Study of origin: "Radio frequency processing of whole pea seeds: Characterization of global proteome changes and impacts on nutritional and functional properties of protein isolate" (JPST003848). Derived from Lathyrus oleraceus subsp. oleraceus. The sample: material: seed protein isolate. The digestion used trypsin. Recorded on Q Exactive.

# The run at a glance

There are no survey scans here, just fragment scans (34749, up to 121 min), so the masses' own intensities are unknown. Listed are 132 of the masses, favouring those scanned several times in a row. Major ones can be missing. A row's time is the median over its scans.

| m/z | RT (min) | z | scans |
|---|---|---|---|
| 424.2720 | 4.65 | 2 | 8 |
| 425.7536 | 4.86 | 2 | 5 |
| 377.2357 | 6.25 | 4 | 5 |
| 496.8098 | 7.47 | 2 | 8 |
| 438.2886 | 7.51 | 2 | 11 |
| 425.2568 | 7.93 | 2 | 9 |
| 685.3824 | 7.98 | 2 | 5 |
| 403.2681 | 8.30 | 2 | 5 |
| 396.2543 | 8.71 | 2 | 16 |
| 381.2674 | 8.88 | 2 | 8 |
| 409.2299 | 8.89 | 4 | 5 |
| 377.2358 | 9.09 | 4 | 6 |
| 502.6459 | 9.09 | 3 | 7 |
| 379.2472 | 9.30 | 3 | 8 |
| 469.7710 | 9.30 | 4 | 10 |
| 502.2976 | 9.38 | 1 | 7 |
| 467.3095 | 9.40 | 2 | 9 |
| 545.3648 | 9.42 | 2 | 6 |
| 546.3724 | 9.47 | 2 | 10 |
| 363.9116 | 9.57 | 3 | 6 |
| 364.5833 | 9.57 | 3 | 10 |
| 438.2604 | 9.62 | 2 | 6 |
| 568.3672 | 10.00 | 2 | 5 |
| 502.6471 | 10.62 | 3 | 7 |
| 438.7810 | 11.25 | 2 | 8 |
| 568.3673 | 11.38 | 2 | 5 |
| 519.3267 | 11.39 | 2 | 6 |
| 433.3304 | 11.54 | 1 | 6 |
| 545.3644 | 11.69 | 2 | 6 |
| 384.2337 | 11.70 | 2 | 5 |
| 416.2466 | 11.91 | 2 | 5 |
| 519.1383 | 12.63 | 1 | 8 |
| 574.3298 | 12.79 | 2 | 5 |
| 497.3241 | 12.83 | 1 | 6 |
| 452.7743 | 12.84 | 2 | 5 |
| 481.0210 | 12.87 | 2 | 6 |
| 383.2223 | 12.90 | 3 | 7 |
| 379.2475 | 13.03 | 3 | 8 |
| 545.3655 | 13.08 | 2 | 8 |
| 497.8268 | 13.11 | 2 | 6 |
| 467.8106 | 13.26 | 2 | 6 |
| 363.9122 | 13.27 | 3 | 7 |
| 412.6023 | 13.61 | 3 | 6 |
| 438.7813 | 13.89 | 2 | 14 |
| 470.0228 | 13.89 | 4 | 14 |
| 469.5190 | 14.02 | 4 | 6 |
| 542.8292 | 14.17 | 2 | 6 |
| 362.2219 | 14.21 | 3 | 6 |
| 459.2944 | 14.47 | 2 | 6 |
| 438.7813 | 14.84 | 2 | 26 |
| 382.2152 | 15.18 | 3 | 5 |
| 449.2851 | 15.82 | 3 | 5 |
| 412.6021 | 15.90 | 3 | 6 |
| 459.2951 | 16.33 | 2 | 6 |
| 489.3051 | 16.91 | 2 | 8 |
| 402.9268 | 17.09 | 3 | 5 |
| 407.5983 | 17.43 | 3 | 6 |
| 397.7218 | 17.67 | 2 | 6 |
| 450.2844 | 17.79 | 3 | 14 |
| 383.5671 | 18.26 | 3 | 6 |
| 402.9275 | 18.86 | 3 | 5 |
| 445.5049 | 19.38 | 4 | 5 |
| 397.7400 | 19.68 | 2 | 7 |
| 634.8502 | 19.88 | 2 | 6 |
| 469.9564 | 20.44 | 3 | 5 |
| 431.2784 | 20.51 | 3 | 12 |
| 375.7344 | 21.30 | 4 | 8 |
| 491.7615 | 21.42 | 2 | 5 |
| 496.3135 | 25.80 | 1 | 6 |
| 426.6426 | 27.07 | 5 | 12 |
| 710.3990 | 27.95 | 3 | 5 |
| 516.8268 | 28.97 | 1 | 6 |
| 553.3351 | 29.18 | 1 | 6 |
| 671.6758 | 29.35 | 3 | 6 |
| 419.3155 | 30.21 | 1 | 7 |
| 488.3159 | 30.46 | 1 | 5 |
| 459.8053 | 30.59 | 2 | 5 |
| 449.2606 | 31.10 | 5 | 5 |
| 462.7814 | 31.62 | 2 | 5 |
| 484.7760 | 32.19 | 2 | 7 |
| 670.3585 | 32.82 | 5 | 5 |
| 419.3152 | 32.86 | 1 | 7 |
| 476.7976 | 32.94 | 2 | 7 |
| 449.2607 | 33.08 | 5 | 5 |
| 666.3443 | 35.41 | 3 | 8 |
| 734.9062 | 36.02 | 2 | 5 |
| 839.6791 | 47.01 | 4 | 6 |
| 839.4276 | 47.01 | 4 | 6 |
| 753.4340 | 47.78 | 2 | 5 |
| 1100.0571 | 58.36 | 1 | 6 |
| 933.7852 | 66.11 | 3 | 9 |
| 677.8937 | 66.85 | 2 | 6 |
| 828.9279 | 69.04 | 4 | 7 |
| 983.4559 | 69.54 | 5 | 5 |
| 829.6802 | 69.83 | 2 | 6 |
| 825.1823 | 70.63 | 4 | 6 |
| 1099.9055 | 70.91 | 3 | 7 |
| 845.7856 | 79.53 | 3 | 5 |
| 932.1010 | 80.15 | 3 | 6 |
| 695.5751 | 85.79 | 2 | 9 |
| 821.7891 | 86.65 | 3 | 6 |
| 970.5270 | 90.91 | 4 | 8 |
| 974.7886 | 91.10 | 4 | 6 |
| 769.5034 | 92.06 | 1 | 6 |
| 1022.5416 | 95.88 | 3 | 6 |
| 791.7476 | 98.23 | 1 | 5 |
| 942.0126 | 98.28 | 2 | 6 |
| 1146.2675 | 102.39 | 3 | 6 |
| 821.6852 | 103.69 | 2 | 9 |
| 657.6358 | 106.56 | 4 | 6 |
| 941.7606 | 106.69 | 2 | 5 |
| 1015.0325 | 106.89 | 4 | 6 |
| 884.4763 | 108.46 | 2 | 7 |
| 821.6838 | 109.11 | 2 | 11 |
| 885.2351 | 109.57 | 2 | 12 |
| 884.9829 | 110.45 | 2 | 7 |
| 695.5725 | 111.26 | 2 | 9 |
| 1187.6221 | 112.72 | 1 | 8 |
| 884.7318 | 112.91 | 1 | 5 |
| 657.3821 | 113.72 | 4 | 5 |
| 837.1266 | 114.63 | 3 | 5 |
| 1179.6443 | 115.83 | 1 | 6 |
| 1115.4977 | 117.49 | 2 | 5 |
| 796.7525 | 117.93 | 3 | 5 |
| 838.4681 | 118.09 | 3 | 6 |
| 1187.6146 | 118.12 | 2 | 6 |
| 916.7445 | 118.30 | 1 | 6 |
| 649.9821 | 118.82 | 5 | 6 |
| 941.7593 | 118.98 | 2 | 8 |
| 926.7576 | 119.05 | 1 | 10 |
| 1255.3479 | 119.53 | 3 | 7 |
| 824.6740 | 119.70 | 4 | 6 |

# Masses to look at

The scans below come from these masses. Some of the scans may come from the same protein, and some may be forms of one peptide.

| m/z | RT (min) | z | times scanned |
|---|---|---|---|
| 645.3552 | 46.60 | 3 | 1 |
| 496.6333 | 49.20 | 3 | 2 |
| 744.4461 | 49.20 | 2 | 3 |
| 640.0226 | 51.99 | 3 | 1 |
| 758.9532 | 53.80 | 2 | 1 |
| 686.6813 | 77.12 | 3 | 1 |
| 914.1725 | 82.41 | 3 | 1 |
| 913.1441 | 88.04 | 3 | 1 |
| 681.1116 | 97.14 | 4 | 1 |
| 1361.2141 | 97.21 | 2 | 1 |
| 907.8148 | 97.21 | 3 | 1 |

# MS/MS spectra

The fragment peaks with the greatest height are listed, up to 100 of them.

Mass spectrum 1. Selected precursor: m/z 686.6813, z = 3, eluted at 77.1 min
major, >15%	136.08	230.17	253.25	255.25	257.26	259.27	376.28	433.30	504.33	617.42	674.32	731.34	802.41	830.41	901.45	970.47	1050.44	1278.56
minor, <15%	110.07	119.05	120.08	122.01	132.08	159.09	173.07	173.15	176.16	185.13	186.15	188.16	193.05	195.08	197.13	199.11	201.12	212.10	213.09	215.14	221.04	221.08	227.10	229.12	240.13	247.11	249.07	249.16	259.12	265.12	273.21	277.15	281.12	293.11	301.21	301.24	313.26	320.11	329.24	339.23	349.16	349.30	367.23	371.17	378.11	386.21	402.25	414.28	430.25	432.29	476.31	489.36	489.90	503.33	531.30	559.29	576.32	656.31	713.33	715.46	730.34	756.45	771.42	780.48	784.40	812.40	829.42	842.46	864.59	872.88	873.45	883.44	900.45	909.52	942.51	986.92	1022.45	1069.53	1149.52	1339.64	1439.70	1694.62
Fragment matches: y1 +K[+229.1629] at 376.28; y2 +G at 433.30; y3 +A at 504.33; y4 +L at 617.42; y5 +Y at 780.48; y6 +E at 909.52; b1 +[+229.1629]-A at 301.21; b2 +E at 430.25; b3 +E at 559.29; b4 +D at 674.32; b5 +G at 731.34; b6 +V at 830.41; b7 +A at 901.45; b8 +C[+45.9877] at 1050.44; b9 +V at 1149.52; b10 +E at 1278.56; b4-H2O at 656.31; b5-H2O at 713.33; b6-H2O at 812.40; b7-H2O at 883.44; a1 at 273.21; a2 at 402.25; a3 at 531.30; a6 at 802.41; a7 at 873.45; a8 at 1022.45; internal-LA at 185.13; internal-AC[+45.9877]-CO at 193.05; internal-VE-CO at 201.12; internal-AC[+45.9877] at 221.04; internal-C[+45.9877]V-CO at 221.08; internal-VE at 229.12; internal-C[+45.9877]V at 249.07; internal-YL-CO at 249.16; internal-EY-CO at 265.12; internal-YL at 277.15; internal-EY at 293.11; internal-VAC[+45.9877] at 320.11; internal-C[+45.9877]VE at 378.11; Imm-Y at 136.08; cleaved tag at 230.17
Rank 1: [+229.1629]-AEEDGVAC[+45.9877]VEYLAGK[+229.1629]
ID confidence: 90%
Source protein: Dihydrolipoyl dehydrogenase, mitochondrial (LPD, P31023)

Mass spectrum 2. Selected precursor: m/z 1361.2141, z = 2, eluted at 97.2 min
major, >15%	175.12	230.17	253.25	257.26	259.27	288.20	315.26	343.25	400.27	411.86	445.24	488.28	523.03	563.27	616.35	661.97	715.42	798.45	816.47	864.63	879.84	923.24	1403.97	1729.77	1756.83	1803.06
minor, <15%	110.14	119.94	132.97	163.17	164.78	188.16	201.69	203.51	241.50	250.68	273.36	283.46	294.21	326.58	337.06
Fragment matches: y1 +R at 175.12; y2 +I at 288.20; y4 +AE at 488.28; b1 +[TMT6plex]-I at 343.25; b2 +G at 400.27; b4 +SE at 616.35; b5 +V at 715.42; b6 +T at 816.47; b6-H2O at 798.45; a1 at 315.26; cleaved tag at 230.17
Rank 1: [TMT6plex]-IGSEVTVVEFASEIVPTMDAEIR
ID confidence: 90%
Source protein: Dihydrolipoyl dehydrogenase, mitochondrial (LPD, P31023)

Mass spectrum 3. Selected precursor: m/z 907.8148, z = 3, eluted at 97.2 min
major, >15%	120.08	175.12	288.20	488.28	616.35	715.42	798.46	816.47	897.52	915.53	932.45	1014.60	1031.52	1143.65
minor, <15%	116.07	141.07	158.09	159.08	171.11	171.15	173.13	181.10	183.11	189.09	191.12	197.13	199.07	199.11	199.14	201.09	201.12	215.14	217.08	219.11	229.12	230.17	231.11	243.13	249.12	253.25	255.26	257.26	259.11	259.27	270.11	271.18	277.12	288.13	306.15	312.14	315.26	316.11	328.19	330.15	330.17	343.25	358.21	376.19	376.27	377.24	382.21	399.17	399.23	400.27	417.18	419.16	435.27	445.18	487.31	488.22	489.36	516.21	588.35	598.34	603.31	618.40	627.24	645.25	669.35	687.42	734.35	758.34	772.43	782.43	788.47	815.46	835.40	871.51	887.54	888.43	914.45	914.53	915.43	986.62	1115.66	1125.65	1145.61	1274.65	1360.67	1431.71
Same neutral mass as scan 2, at another charge and at about the same time. The peaks in common include scan 2's b1, b2, b4, b5, b6, y1, y2 and y4.
Fragment matches: y1 +R at 175.12; y2 +I at 288.20; y4 +AE at 488.28; y5 +D at 603.31; y6 +M at 734.35; y7 +T at 835.40; y8 +P at 932.45; y9 +V at 1031.52; y12 +SEI at 1360.67; y13 +A at 1431.71; b1 +[TMT6plex]-I at 343.25; b2 +G at 400.27; b3 +S at 487.31; b4 +E at 616.35; b5 +V at 715.42; b6 +T at 816.47; b7 +V at 915.53; b8 +V at 1014.60; b9 +E at 1143.65; y1-NH3 at 158.09; y2-NH3 at 271.18; y3-H2O at 399.23; y8-H2O at 914.45; y8-NH3 at 915.43; b4-H2O at 598.34; b6-H2O at 798.46; b7-H2O at 897.52; a1 at 315.26; a4 at 588.35; a5 at 687.42; a6 at 788.47; a7 at 887.54; internal-AS-H2O at 141.07; internal-AS at 159.08; internal-PT-CO at 171.11; internal-VV-CO at 171.15; internal-VT-CO at 173.13; internal-PT-H2O at 181.10; internal-VT-H2O at 183.11; internal-SE-CO at 189.09; internal-FA-CO at 191.12; internal-VP at 197.13; internal-SE-H2O at 199.07; internal-PT at 199.11; internal-VV at 199.14; internal-AE at 201.09; internal-VT at 201.12; internal-EI-CO at 215.14; internal-SE at 217.08; internal-FA at 219.11; internal-EV at 229.12; internal-EI at 243.13; internal-EF-CO at 249.12; internal-EF-H2O at 259.11; internal-EF at 277.12; internal-FAS-H2O at 288.13; internal-FAS at 306.15; internal-PTM-H2O at 312.14; internal-DAE at 316.11; internal-VVE at 328.19; internal-PTM at 330.15; internal-EVT at 330.17; internal-VEF at 376.19; internal-TMDA at 419.16; internal-PTMD at 445.18; internal-PTMDA at 516.21; internal-PTMDAE at 645.25; Imm-F at 120.08; cleaved tag at 230.17
Rank 1: [TMT6plex]-IGSEVTVVEFASEIVPTMDAEIR
ID confidence: 99%
Source protein: Dihydrolipoyl dehydrogenase, mitochondrial (LPD, P31023)

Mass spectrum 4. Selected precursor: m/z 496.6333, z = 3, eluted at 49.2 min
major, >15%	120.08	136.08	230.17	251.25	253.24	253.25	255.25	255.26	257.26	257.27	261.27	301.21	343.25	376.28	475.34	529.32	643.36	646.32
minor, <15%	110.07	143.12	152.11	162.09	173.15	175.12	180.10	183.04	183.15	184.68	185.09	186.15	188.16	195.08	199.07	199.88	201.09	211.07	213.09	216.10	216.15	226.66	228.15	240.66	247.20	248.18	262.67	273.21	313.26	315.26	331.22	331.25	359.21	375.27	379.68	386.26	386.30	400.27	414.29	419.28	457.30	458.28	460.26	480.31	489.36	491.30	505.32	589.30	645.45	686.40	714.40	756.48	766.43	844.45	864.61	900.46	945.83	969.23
Fragment matches: y1 +K[TMT6plex] at 376.28; y2 +V at 475.34; y4 +GL at 645.45; b1 +[TMT6plex]-A at 301.21; b2 +I at 414.29; b3 +D at 529.32; b4 +N at 643.36; b5 +A at 714.40; b7 +EG at 900.46; y5-H2O at 756.48; a1 at 273.21; a2 at 386.30; a5 at 686.40; cleaved tag at 230.17
Rank 1: [TMT6plex]-AIDNAEGLVK[TMT6plex]
ID confidence: 99%
Source protein: Dihydrolipoyl dehydrogenase, mitochondrial (LPD, P31023)

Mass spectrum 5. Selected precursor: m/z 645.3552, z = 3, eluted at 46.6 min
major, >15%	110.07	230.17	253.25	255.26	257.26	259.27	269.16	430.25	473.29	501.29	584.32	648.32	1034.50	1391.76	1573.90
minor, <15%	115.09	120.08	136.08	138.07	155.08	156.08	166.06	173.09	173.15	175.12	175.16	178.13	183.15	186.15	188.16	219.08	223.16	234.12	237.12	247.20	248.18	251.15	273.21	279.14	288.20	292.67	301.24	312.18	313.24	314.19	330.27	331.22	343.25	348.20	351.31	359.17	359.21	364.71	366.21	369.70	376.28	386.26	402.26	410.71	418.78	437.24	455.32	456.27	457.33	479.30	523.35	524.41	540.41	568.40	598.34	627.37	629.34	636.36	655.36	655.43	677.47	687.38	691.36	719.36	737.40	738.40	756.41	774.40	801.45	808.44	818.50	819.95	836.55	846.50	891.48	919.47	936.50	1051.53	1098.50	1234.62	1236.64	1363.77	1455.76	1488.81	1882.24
Fragment matches: y2 +HI at 269.16; y4 +PI at 479.30; y5 +K[TMT6plex] at 836.55; y5²⁺ at 418.78; b1 +[TMT6plex]-E at 359.21; b2 +A at 430.25; b3 +A at 501.29; b4 +M[Oxidation] at 648.32; b5 +A at 719.36; b8 +TYD at 1098.50; b9 +K[TMT6plex] at 1455.76; y2-H2O at 251.15; b4-CH4SO at 584.32; b5-CH4SO at 655.36; b6-CH4SO at 756.41; b7-CH4SO at 919.47; b8-CH4SO at 1034.50; b9-CH4SO at 1391.76; b10-CH4SO at 1488.81; a1 at 331.22; a2 at 402.26; a3 at 473.29; a5 at 691.36; internal-PIH at 348.20; internal-K[TMT6plex]PI at 568.40; internal-YDK[TMT6plex] at 636.36; internal-TYDK[TMT6plex] at 737.40; Imm-H at 110.07; Imm-Y at 136.08; cleaved tag at 230.17
Rank 1: [TMT6plex]-EAAM[Oxidation]ATYDK[TMT6plex]PIHI
ID confidence: 98%
Source protein: Dihydrolipoyl dehydrogenase, mitochondrial (LPD, P31023)

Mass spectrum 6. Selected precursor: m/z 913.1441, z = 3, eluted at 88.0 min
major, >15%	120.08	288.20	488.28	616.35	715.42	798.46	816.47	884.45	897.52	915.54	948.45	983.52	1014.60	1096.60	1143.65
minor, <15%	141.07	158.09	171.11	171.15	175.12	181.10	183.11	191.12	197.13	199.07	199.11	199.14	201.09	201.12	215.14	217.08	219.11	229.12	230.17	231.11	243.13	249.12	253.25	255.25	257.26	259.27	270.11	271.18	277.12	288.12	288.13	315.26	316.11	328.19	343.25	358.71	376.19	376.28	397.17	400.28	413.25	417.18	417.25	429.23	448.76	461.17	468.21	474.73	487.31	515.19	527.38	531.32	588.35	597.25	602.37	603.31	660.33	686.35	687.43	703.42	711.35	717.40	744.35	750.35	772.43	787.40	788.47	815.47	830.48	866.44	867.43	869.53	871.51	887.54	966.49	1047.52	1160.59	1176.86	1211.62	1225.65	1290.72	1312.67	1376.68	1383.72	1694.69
Relative to scan 3, this peptide measures about 15.99 Da heavier. Recurring here: that scan's b6, b7, b8, b9, y1, y2, y4 and y5. Shifted by that mass: scan 3's y6 to 750.35, y8 to 948.45, y9 to 1047.52, y12 to 1376.68.
Fragment matches: y1 +R at 175.12; y2 +I at 288.20; y3 +E at 417.25; y4 +A at 488.28; y5 +D at 603.31; y6 +M[Oxidation] at 750.35; y8 +PT at 948.45; y8²⁺ at 474.73; y9 +V at 1047.52; y10 +I at 1160.59; y12 +SE at 1376.68; b1 +[TMT6plex]-I at 343.25; b2 +G at 400.28; b3 +S at 487.31; b4 +E at 616.35; b5 +V at 715.42; b6 +T at 816.47; b7 +V at 915.54; b8 +V at 1014.60; b9 +E at 1143.65; b10 +F at 1290.72; y1-NH3 at 158.09; y2-NH3 at 271.18; y6-CH4SO at 686.35; y7-CH4SO at 787.40; y8-CH4SO at 884.45; y9-CH4SO at 983.52; y10-CH4SO at 1096.60; y11-CH4SO at 1225.65; y12-CH4SO at 1312.67; y13-CH4SO at 1383.72; b6-H2O at 798.46; b7-H2O at 897.52; a1 at 315.26; a4 at 588.35; a5 at 687.43; a6 at 788.47; a7 at 887.54; internal-PT-CO at 171.11; internal-VV-CO at 171.15; internal-PT-H2O at 181.10; internal-VT-H2O at 183.11; internal-FA-CO at 191.12; internal-VP at 197.13; internal-SE-H2O at 199.07; internal-PT at 199.11; internal-VV at 199.14; internal-AE at 201.09; internal-VT at 201.12; internal-EI-CO at 215.14; internal-SE at 217.08; internal-FA at 219.11; internal-EV at 229.12; internal-EI at 243.13; internal-EF-CO at 249.12; internal-ASE-H2O at 270.11; internal-EF at 277.12; internal-ASE at 288.12; internal-DAE at 316.11; internal-VVE at 328.19; internal-VEF at 376.19; internal-EVTV at 429.23; internal-PTM[Oxidation]D at 461.17; Imm-F at 120.08; cleaved tag at 230.17
Rank 1: [TMT6plex]-IGSEVTVVEFASEIVPTM[Oxidation]DAEIR
ID confidence: 99%
Source protein: Dihydrolipoyl dehydrogenase, mitochondrial (LPD, P31023)

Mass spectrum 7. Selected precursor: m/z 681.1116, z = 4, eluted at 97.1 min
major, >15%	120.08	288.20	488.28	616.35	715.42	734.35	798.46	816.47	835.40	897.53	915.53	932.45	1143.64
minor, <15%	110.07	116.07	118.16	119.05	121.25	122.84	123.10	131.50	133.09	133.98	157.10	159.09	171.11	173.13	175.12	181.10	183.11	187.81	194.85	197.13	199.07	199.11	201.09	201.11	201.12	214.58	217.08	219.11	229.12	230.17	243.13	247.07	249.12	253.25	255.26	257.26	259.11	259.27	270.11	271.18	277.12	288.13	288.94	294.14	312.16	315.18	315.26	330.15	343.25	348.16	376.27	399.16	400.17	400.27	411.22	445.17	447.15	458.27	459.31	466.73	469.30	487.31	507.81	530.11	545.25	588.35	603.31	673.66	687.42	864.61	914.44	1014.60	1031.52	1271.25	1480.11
Same neutral mass as scan 2, in a different charge state and at about the same time. The peaks in common include scan 2's b1, b2, b4, b5, b6, y1, y2 and y4.
Fragment matches: y1 +R at 175.12; y2 +I at 288.20; y4 +AE at 488.28; y5 +D at 603.31; y6 +M at 734.35; y7 +T at 835.40; y8 +P at 932.45; y8²⁺ at 466.73; y9 +V at 1031.52; b1 +[TMT6plex]-I at 343.25; b2 +G at 400.27; b3 +S at 487.31; b4 +E at 616.35; b5 +V at 715.42; b6 +T at 816.47; b7 +V at 915.53; b8 +V at 1014.60; b9 +E at 1143.64; y2-NH3 at 271.18; y8-H2O at 914.44; b3-H2O at 469.30; b6-H2O at 798.46; b7-H2O at 897.53; a1 at 315.26; a3 at 459.31; a4 at 588.35; a5 at 687.42; internal-PT-CO at 171.11; internal-VT-CO at 173.13; internal-PT-H2O at 181.10; internal-VT-H2O at 183.11; internal-VP at 197.13; internal-SE-H2O at 199.07; internal-PT at 199.11; internal-AE at 201.09; internal-VT at 201.12; internal-SE at 217.08; internal-FA at 219.11; internal-EV at 229.12; internal-EI at 243.13; internal-MD at 247.07; internal-EF-CO at 249.12; internal-EF-H2O at 259.11; internal-EF at 277.12; internal-PTM at 330.15; internal-EFA at 348.16; internal-PTMD at 445.17; internal-MDAE at 447.15; Imm-F at 120.08; cleaved tag at 230.17
Rank 1: [TMT6plex]-IGSEVTVVEFASEIVPTMDAEIR
ID confidence: 99%
Source protein: Dihydrolipoyl dehydrogenase, mitochondrial (LPD, P31023)

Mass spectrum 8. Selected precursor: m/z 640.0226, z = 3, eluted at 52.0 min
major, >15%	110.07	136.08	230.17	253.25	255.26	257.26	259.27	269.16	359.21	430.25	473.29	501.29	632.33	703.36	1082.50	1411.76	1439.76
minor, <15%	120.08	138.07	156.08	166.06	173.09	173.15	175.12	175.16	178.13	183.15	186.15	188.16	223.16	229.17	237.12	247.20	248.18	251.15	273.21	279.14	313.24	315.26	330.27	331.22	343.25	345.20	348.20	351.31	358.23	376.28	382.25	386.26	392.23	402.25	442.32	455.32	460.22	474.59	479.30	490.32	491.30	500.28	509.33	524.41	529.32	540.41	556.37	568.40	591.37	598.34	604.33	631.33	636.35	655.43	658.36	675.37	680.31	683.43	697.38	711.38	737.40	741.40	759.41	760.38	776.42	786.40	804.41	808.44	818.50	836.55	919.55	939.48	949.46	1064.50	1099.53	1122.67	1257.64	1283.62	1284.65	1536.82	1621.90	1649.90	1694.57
Compared with scan 5, the neutral mass is about 16.00 Da lighter. Shared peaks include that scan's b1, b2, b3, y2, y4 and y5. Shifted by that mass: scan 5's b4 to 632.33, b5 to 703.36, b8 to 1082.50, b9 to 1439.76.
Fragment matches: y2 +HI at 269.16; y3 +I at 382.25; y4 +P at 479.30; y5 +K[TMT6plex] at 836.55; b1 +[TMT6plex]-E at 359.21; b2 +A at 430.25; b3 +A at 501.29; b4 +M at 632.33; b5 +A at 703.36; b6 +T at 804.41; b8 +YD at 1082.50; b9 +K[TMT6plex] at 1439.76; b10 +P at 1536.82; b11 +I at 1649.90; y2-H2O at 251.15; b6-H2O at 786.40; b7-H2O at 949.46; b8-H2O at 1064.50; b9-H2O²⁺ at 711.38; a1 at 331.22; a2 at 402.25; a3 at 473.29; a4 at 604.33; a5 at 675.37; a6 at 776.42; a9 at 1411.76; a11 at 1621.90; internal-AT at 173.09; internal-PIH at 348.20; internal-K[TMT6plex]P at 455.32; internal-K[TMT6plex]PI at 568.40; internal-YDK[TMT6plex] at 636.35; internal-DK[TMT6plex]PI at 683.43; internal-TYDK[TMT6plex] at 737.40; Imm-H at 110.07; Imm-Y at 136.08; cleaved tag at 230.17
Rank 1: [TMT6plex]-EAAMATYDK[TMT6plex]PIHI
ID confidence: 99%
Source protein: Dihydrolipoyl dehydrogenase, mitochondrial (LPD, P31023)

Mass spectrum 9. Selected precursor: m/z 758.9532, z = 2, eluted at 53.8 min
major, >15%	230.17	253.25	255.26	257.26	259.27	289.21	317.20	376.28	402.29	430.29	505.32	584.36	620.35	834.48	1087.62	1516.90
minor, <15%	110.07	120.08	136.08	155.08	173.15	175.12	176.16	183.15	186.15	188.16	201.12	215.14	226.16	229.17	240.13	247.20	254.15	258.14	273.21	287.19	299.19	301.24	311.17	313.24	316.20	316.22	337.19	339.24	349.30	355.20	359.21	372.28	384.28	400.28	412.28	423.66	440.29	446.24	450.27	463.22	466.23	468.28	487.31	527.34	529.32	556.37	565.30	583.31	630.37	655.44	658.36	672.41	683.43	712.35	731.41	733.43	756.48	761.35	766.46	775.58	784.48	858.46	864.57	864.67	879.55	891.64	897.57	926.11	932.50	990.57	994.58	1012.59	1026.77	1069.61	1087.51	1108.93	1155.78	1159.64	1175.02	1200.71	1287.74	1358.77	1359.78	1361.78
Fragment matches: y1 +K[TMT6plex] at 376.28; y2 +E at 505.32; y3 +D at 620.35; y4 +I at 733.43; y5 +T at 834.48; y7 +GV at 990.57; y8 +P at 1087.62; y9 +L at 1200.71; b1 +[TMT6plex]-S at 317.20; b2 +L at 430.29; b3 +P at 527.34; b4 +G at 584.36; b5 +V at 683.43; b6 +T at 784.48; b7 +I at 897.57; b8 +D at 1012.59; y2-H2O at 487.31; y8-H2O at 1069.61; b2-H2O at 412.28; b6-H2O at 766.46; b7-H2O at 879.55; b8-H2O at 994.58; a1 at 289.21; a2 at 402.29; a4 at 556.37; a5 at 655.44; a6 at 756.48; precursor at 1516.90; internal-GVT-H2O at 240.13; internal-PGV at 254.15; internal-GVT at 258.14; internal-PGVT at 355.20; internal-PGVTI at 468.28; internal-PGVTID at 583.31; cleaved tag at 230.17
Rank 1: [TMT6plex]-SLPGVTIDEK[TMT6plex]
ID confidence: 99%
Source protein: Dihydrolipoyl dehydrogenase, mitochondrial (LPD, P31023)

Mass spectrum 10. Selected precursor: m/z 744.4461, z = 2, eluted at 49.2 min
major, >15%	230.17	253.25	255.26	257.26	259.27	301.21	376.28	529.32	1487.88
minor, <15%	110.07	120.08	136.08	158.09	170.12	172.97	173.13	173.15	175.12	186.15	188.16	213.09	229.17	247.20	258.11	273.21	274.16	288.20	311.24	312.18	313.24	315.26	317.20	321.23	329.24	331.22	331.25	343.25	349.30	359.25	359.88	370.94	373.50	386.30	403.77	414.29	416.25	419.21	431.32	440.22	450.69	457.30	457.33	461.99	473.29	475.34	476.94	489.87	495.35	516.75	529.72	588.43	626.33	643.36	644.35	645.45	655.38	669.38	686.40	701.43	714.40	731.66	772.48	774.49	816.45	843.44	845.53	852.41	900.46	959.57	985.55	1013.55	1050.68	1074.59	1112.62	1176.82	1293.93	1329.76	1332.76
Same neutral mass as scan 4, in a different charge state and at about the same time. The peaks in common include that scan's b2, b3, b4, b5, b7, y1, y2 and y4.
Fragment matches: y1 +K[TMT6plex] at 376.28; y2 +V at 475.34; y3 +L at 588.43; y4 +G at 645.45; y5 +E at 774.49; y6 +A at 845.53; y7 +N at 959.57; y8 +D at 1074.59; b1 +[TMT6plex]-A at 301.21; b2 +I at 414.29; b3 +D at 529.32; b4 +N at 643.36; b5 +A at 714.40; b6 +E at 843.44; b7 +G at 900.46; b8 +L at 1013.55; b9 +V at 1112.62; y1-NH3 at 359.25; b4-NH3 at 626.33; a1 at 273.21; a2 at 386.30; a8 at 985.55; precursor at 1487.88; internal-AEG at 258.11; cleaved tag at 230.17
Rank 1: [TMT6plex]-AIDNAEGLVK[TMT6plex]
ID confidence: 99%
Source protein: Dihydrolipoyl dehydrogenase, mitochondrial (LPD, P31023)

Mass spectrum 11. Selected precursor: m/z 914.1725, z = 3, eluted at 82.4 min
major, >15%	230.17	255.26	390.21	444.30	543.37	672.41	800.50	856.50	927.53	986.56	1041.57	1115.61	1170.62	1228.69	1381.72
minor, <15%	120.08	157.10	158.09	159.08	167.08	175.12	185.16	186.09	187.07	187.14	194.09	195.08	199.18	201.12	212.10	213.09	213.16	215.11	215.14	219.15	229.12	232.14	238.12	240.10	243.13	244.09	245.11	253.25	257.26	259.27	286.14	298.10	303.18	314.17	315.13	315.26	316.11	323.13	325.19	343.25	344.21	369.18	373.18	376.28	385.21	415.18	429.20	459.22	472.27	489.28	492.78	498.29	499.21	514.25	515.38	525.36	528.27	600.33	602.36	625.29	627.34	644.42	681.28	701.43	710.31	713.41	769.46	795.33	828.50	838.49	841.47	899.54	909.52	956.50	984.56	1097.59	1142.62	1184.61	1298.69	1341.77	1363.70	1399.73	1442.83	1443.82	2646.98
Fragment matches: y1 +R at 175.12; y2 +G at 232.14; y3 +A at 303.18; y4 +S at 390.21; y5 +V at 489.28; y6 +L at 602.36; y7 +V at 701.43; y8 +V at 800.50; y10 +AD at 986.56; y11 +E at 1115.61; y12 +I at 1228.69; y13 +I at 1341.77; b1 +[TMT6plex]-L at 343.25; b2 +T at 444.30; b3 +V at 543.37; b4 +E at 672.41; b5 +P at 769.46; b6 +S at 856.50; b7 +A at 927.53; b8 +G at 984.56; b9 +G at 1041.57; b10 +E at 1170.62; b11 +Q at 1298.69; b12 +T at 1399.73; y1-NH3 at 158.09; y2-NH3 at 215.11; y4-NH3 at 373.18; y11-H2O at 1097.59; b3-H2O at 525.36; b6-H2O at 838.49; b7-H2O at 909.52; b12-H2O at 1381.72; a1 at 315.26; a3 at 515.38; a4 at 644.42; a6 at 828.50; a7 at 899.54; a10 at 1142.62; internal-SA at 159.08; internal-VL-CO at 185.16; internal-AGG at 186.09; internal-GE at 187.07; internal-TI-CO at 187.14; internal-TV at 201.12; internal-VL at 213.16; internal-TI at 215.14; internal-VE at 229.12; internal-IE at 243.13; internal-GGE at 244.09; internal-ADV at 286.14; internal-EAD-H2O at 298.10; internal-IEA at 314.17; internal-GEQ at 315.13; internal-EAD at 316.11; internal-ADVV at 385.21; internal-EADV at 415.18; internal-IEAD at 429.20; internal-PSAGGE at 499.21; cleaved tag at 230.17
Rank 1: [TMT6plex]-LTVEPSAGGEQTIIEADVVLVSAGR
ID confidence: 99%
Source protein: Dihydrolipoyl dehydrogenase, mitochondrial (LPD, P31023)

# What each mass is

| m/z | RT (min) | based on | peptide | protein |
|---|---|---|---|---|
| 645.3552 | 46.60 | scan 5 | [TMT6plex]-EAAM[Oxidation]ATYDK[TMT6plex]PIHI | LPD |
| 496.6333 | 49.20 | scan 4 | [TMT6plex]-AIDNAEGLVK[TMT6plex] | LPD |
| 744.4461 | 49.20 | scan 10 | [TMT6plex]-AIDNAEGLVK[TMT6plex] | LPD |
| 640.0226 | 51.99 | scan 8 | [TMT6plex]-EAAMATYDK[TMT6plex]PIHI | LPD |
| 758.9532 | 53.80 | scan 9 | [TMT6plex]-SLPGVTIDEK[TMT6plex] | LPD |
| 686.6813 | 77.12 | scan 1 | [+229.1629]-AEEDGVAC[+45.9877]VEYLAGK[+229.1629] | LPD |
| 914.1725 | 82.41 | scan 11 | [TMT6plex]-LTVEPSAGGEQTIIEADVVLVSAGR | LPD |
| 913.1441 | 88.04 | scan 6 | [TMT6plex]-IGSEVTVVEFASEIVPTM[Oxidation]DAEIR | LPD |
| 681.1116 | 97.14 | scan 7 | [TMT6plex]-IGSEVTVVEFASEIVPTMDAEIR | LPD |
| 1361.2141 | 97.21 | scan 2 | [TMT6plex]-IGSEVTVVEFASEIVPTMDAEIR | LPD |
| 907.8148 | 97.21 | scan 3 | [TMT6plex]-IGSEVTVVEFASEIVPTMDAEIR | LPD |

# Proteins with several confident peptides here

- Scans 1, 2, 3, 4, 5, 6, 7, 8, 9, 10 and 11: 6 peptides of Dihydrolipoyl dehydrogenase, mitochondrial (LPD, P31023). These scans cover residues 184-193, 230-252, 284-308, 359-373, 424-433 and 489-501 of its 501 residues.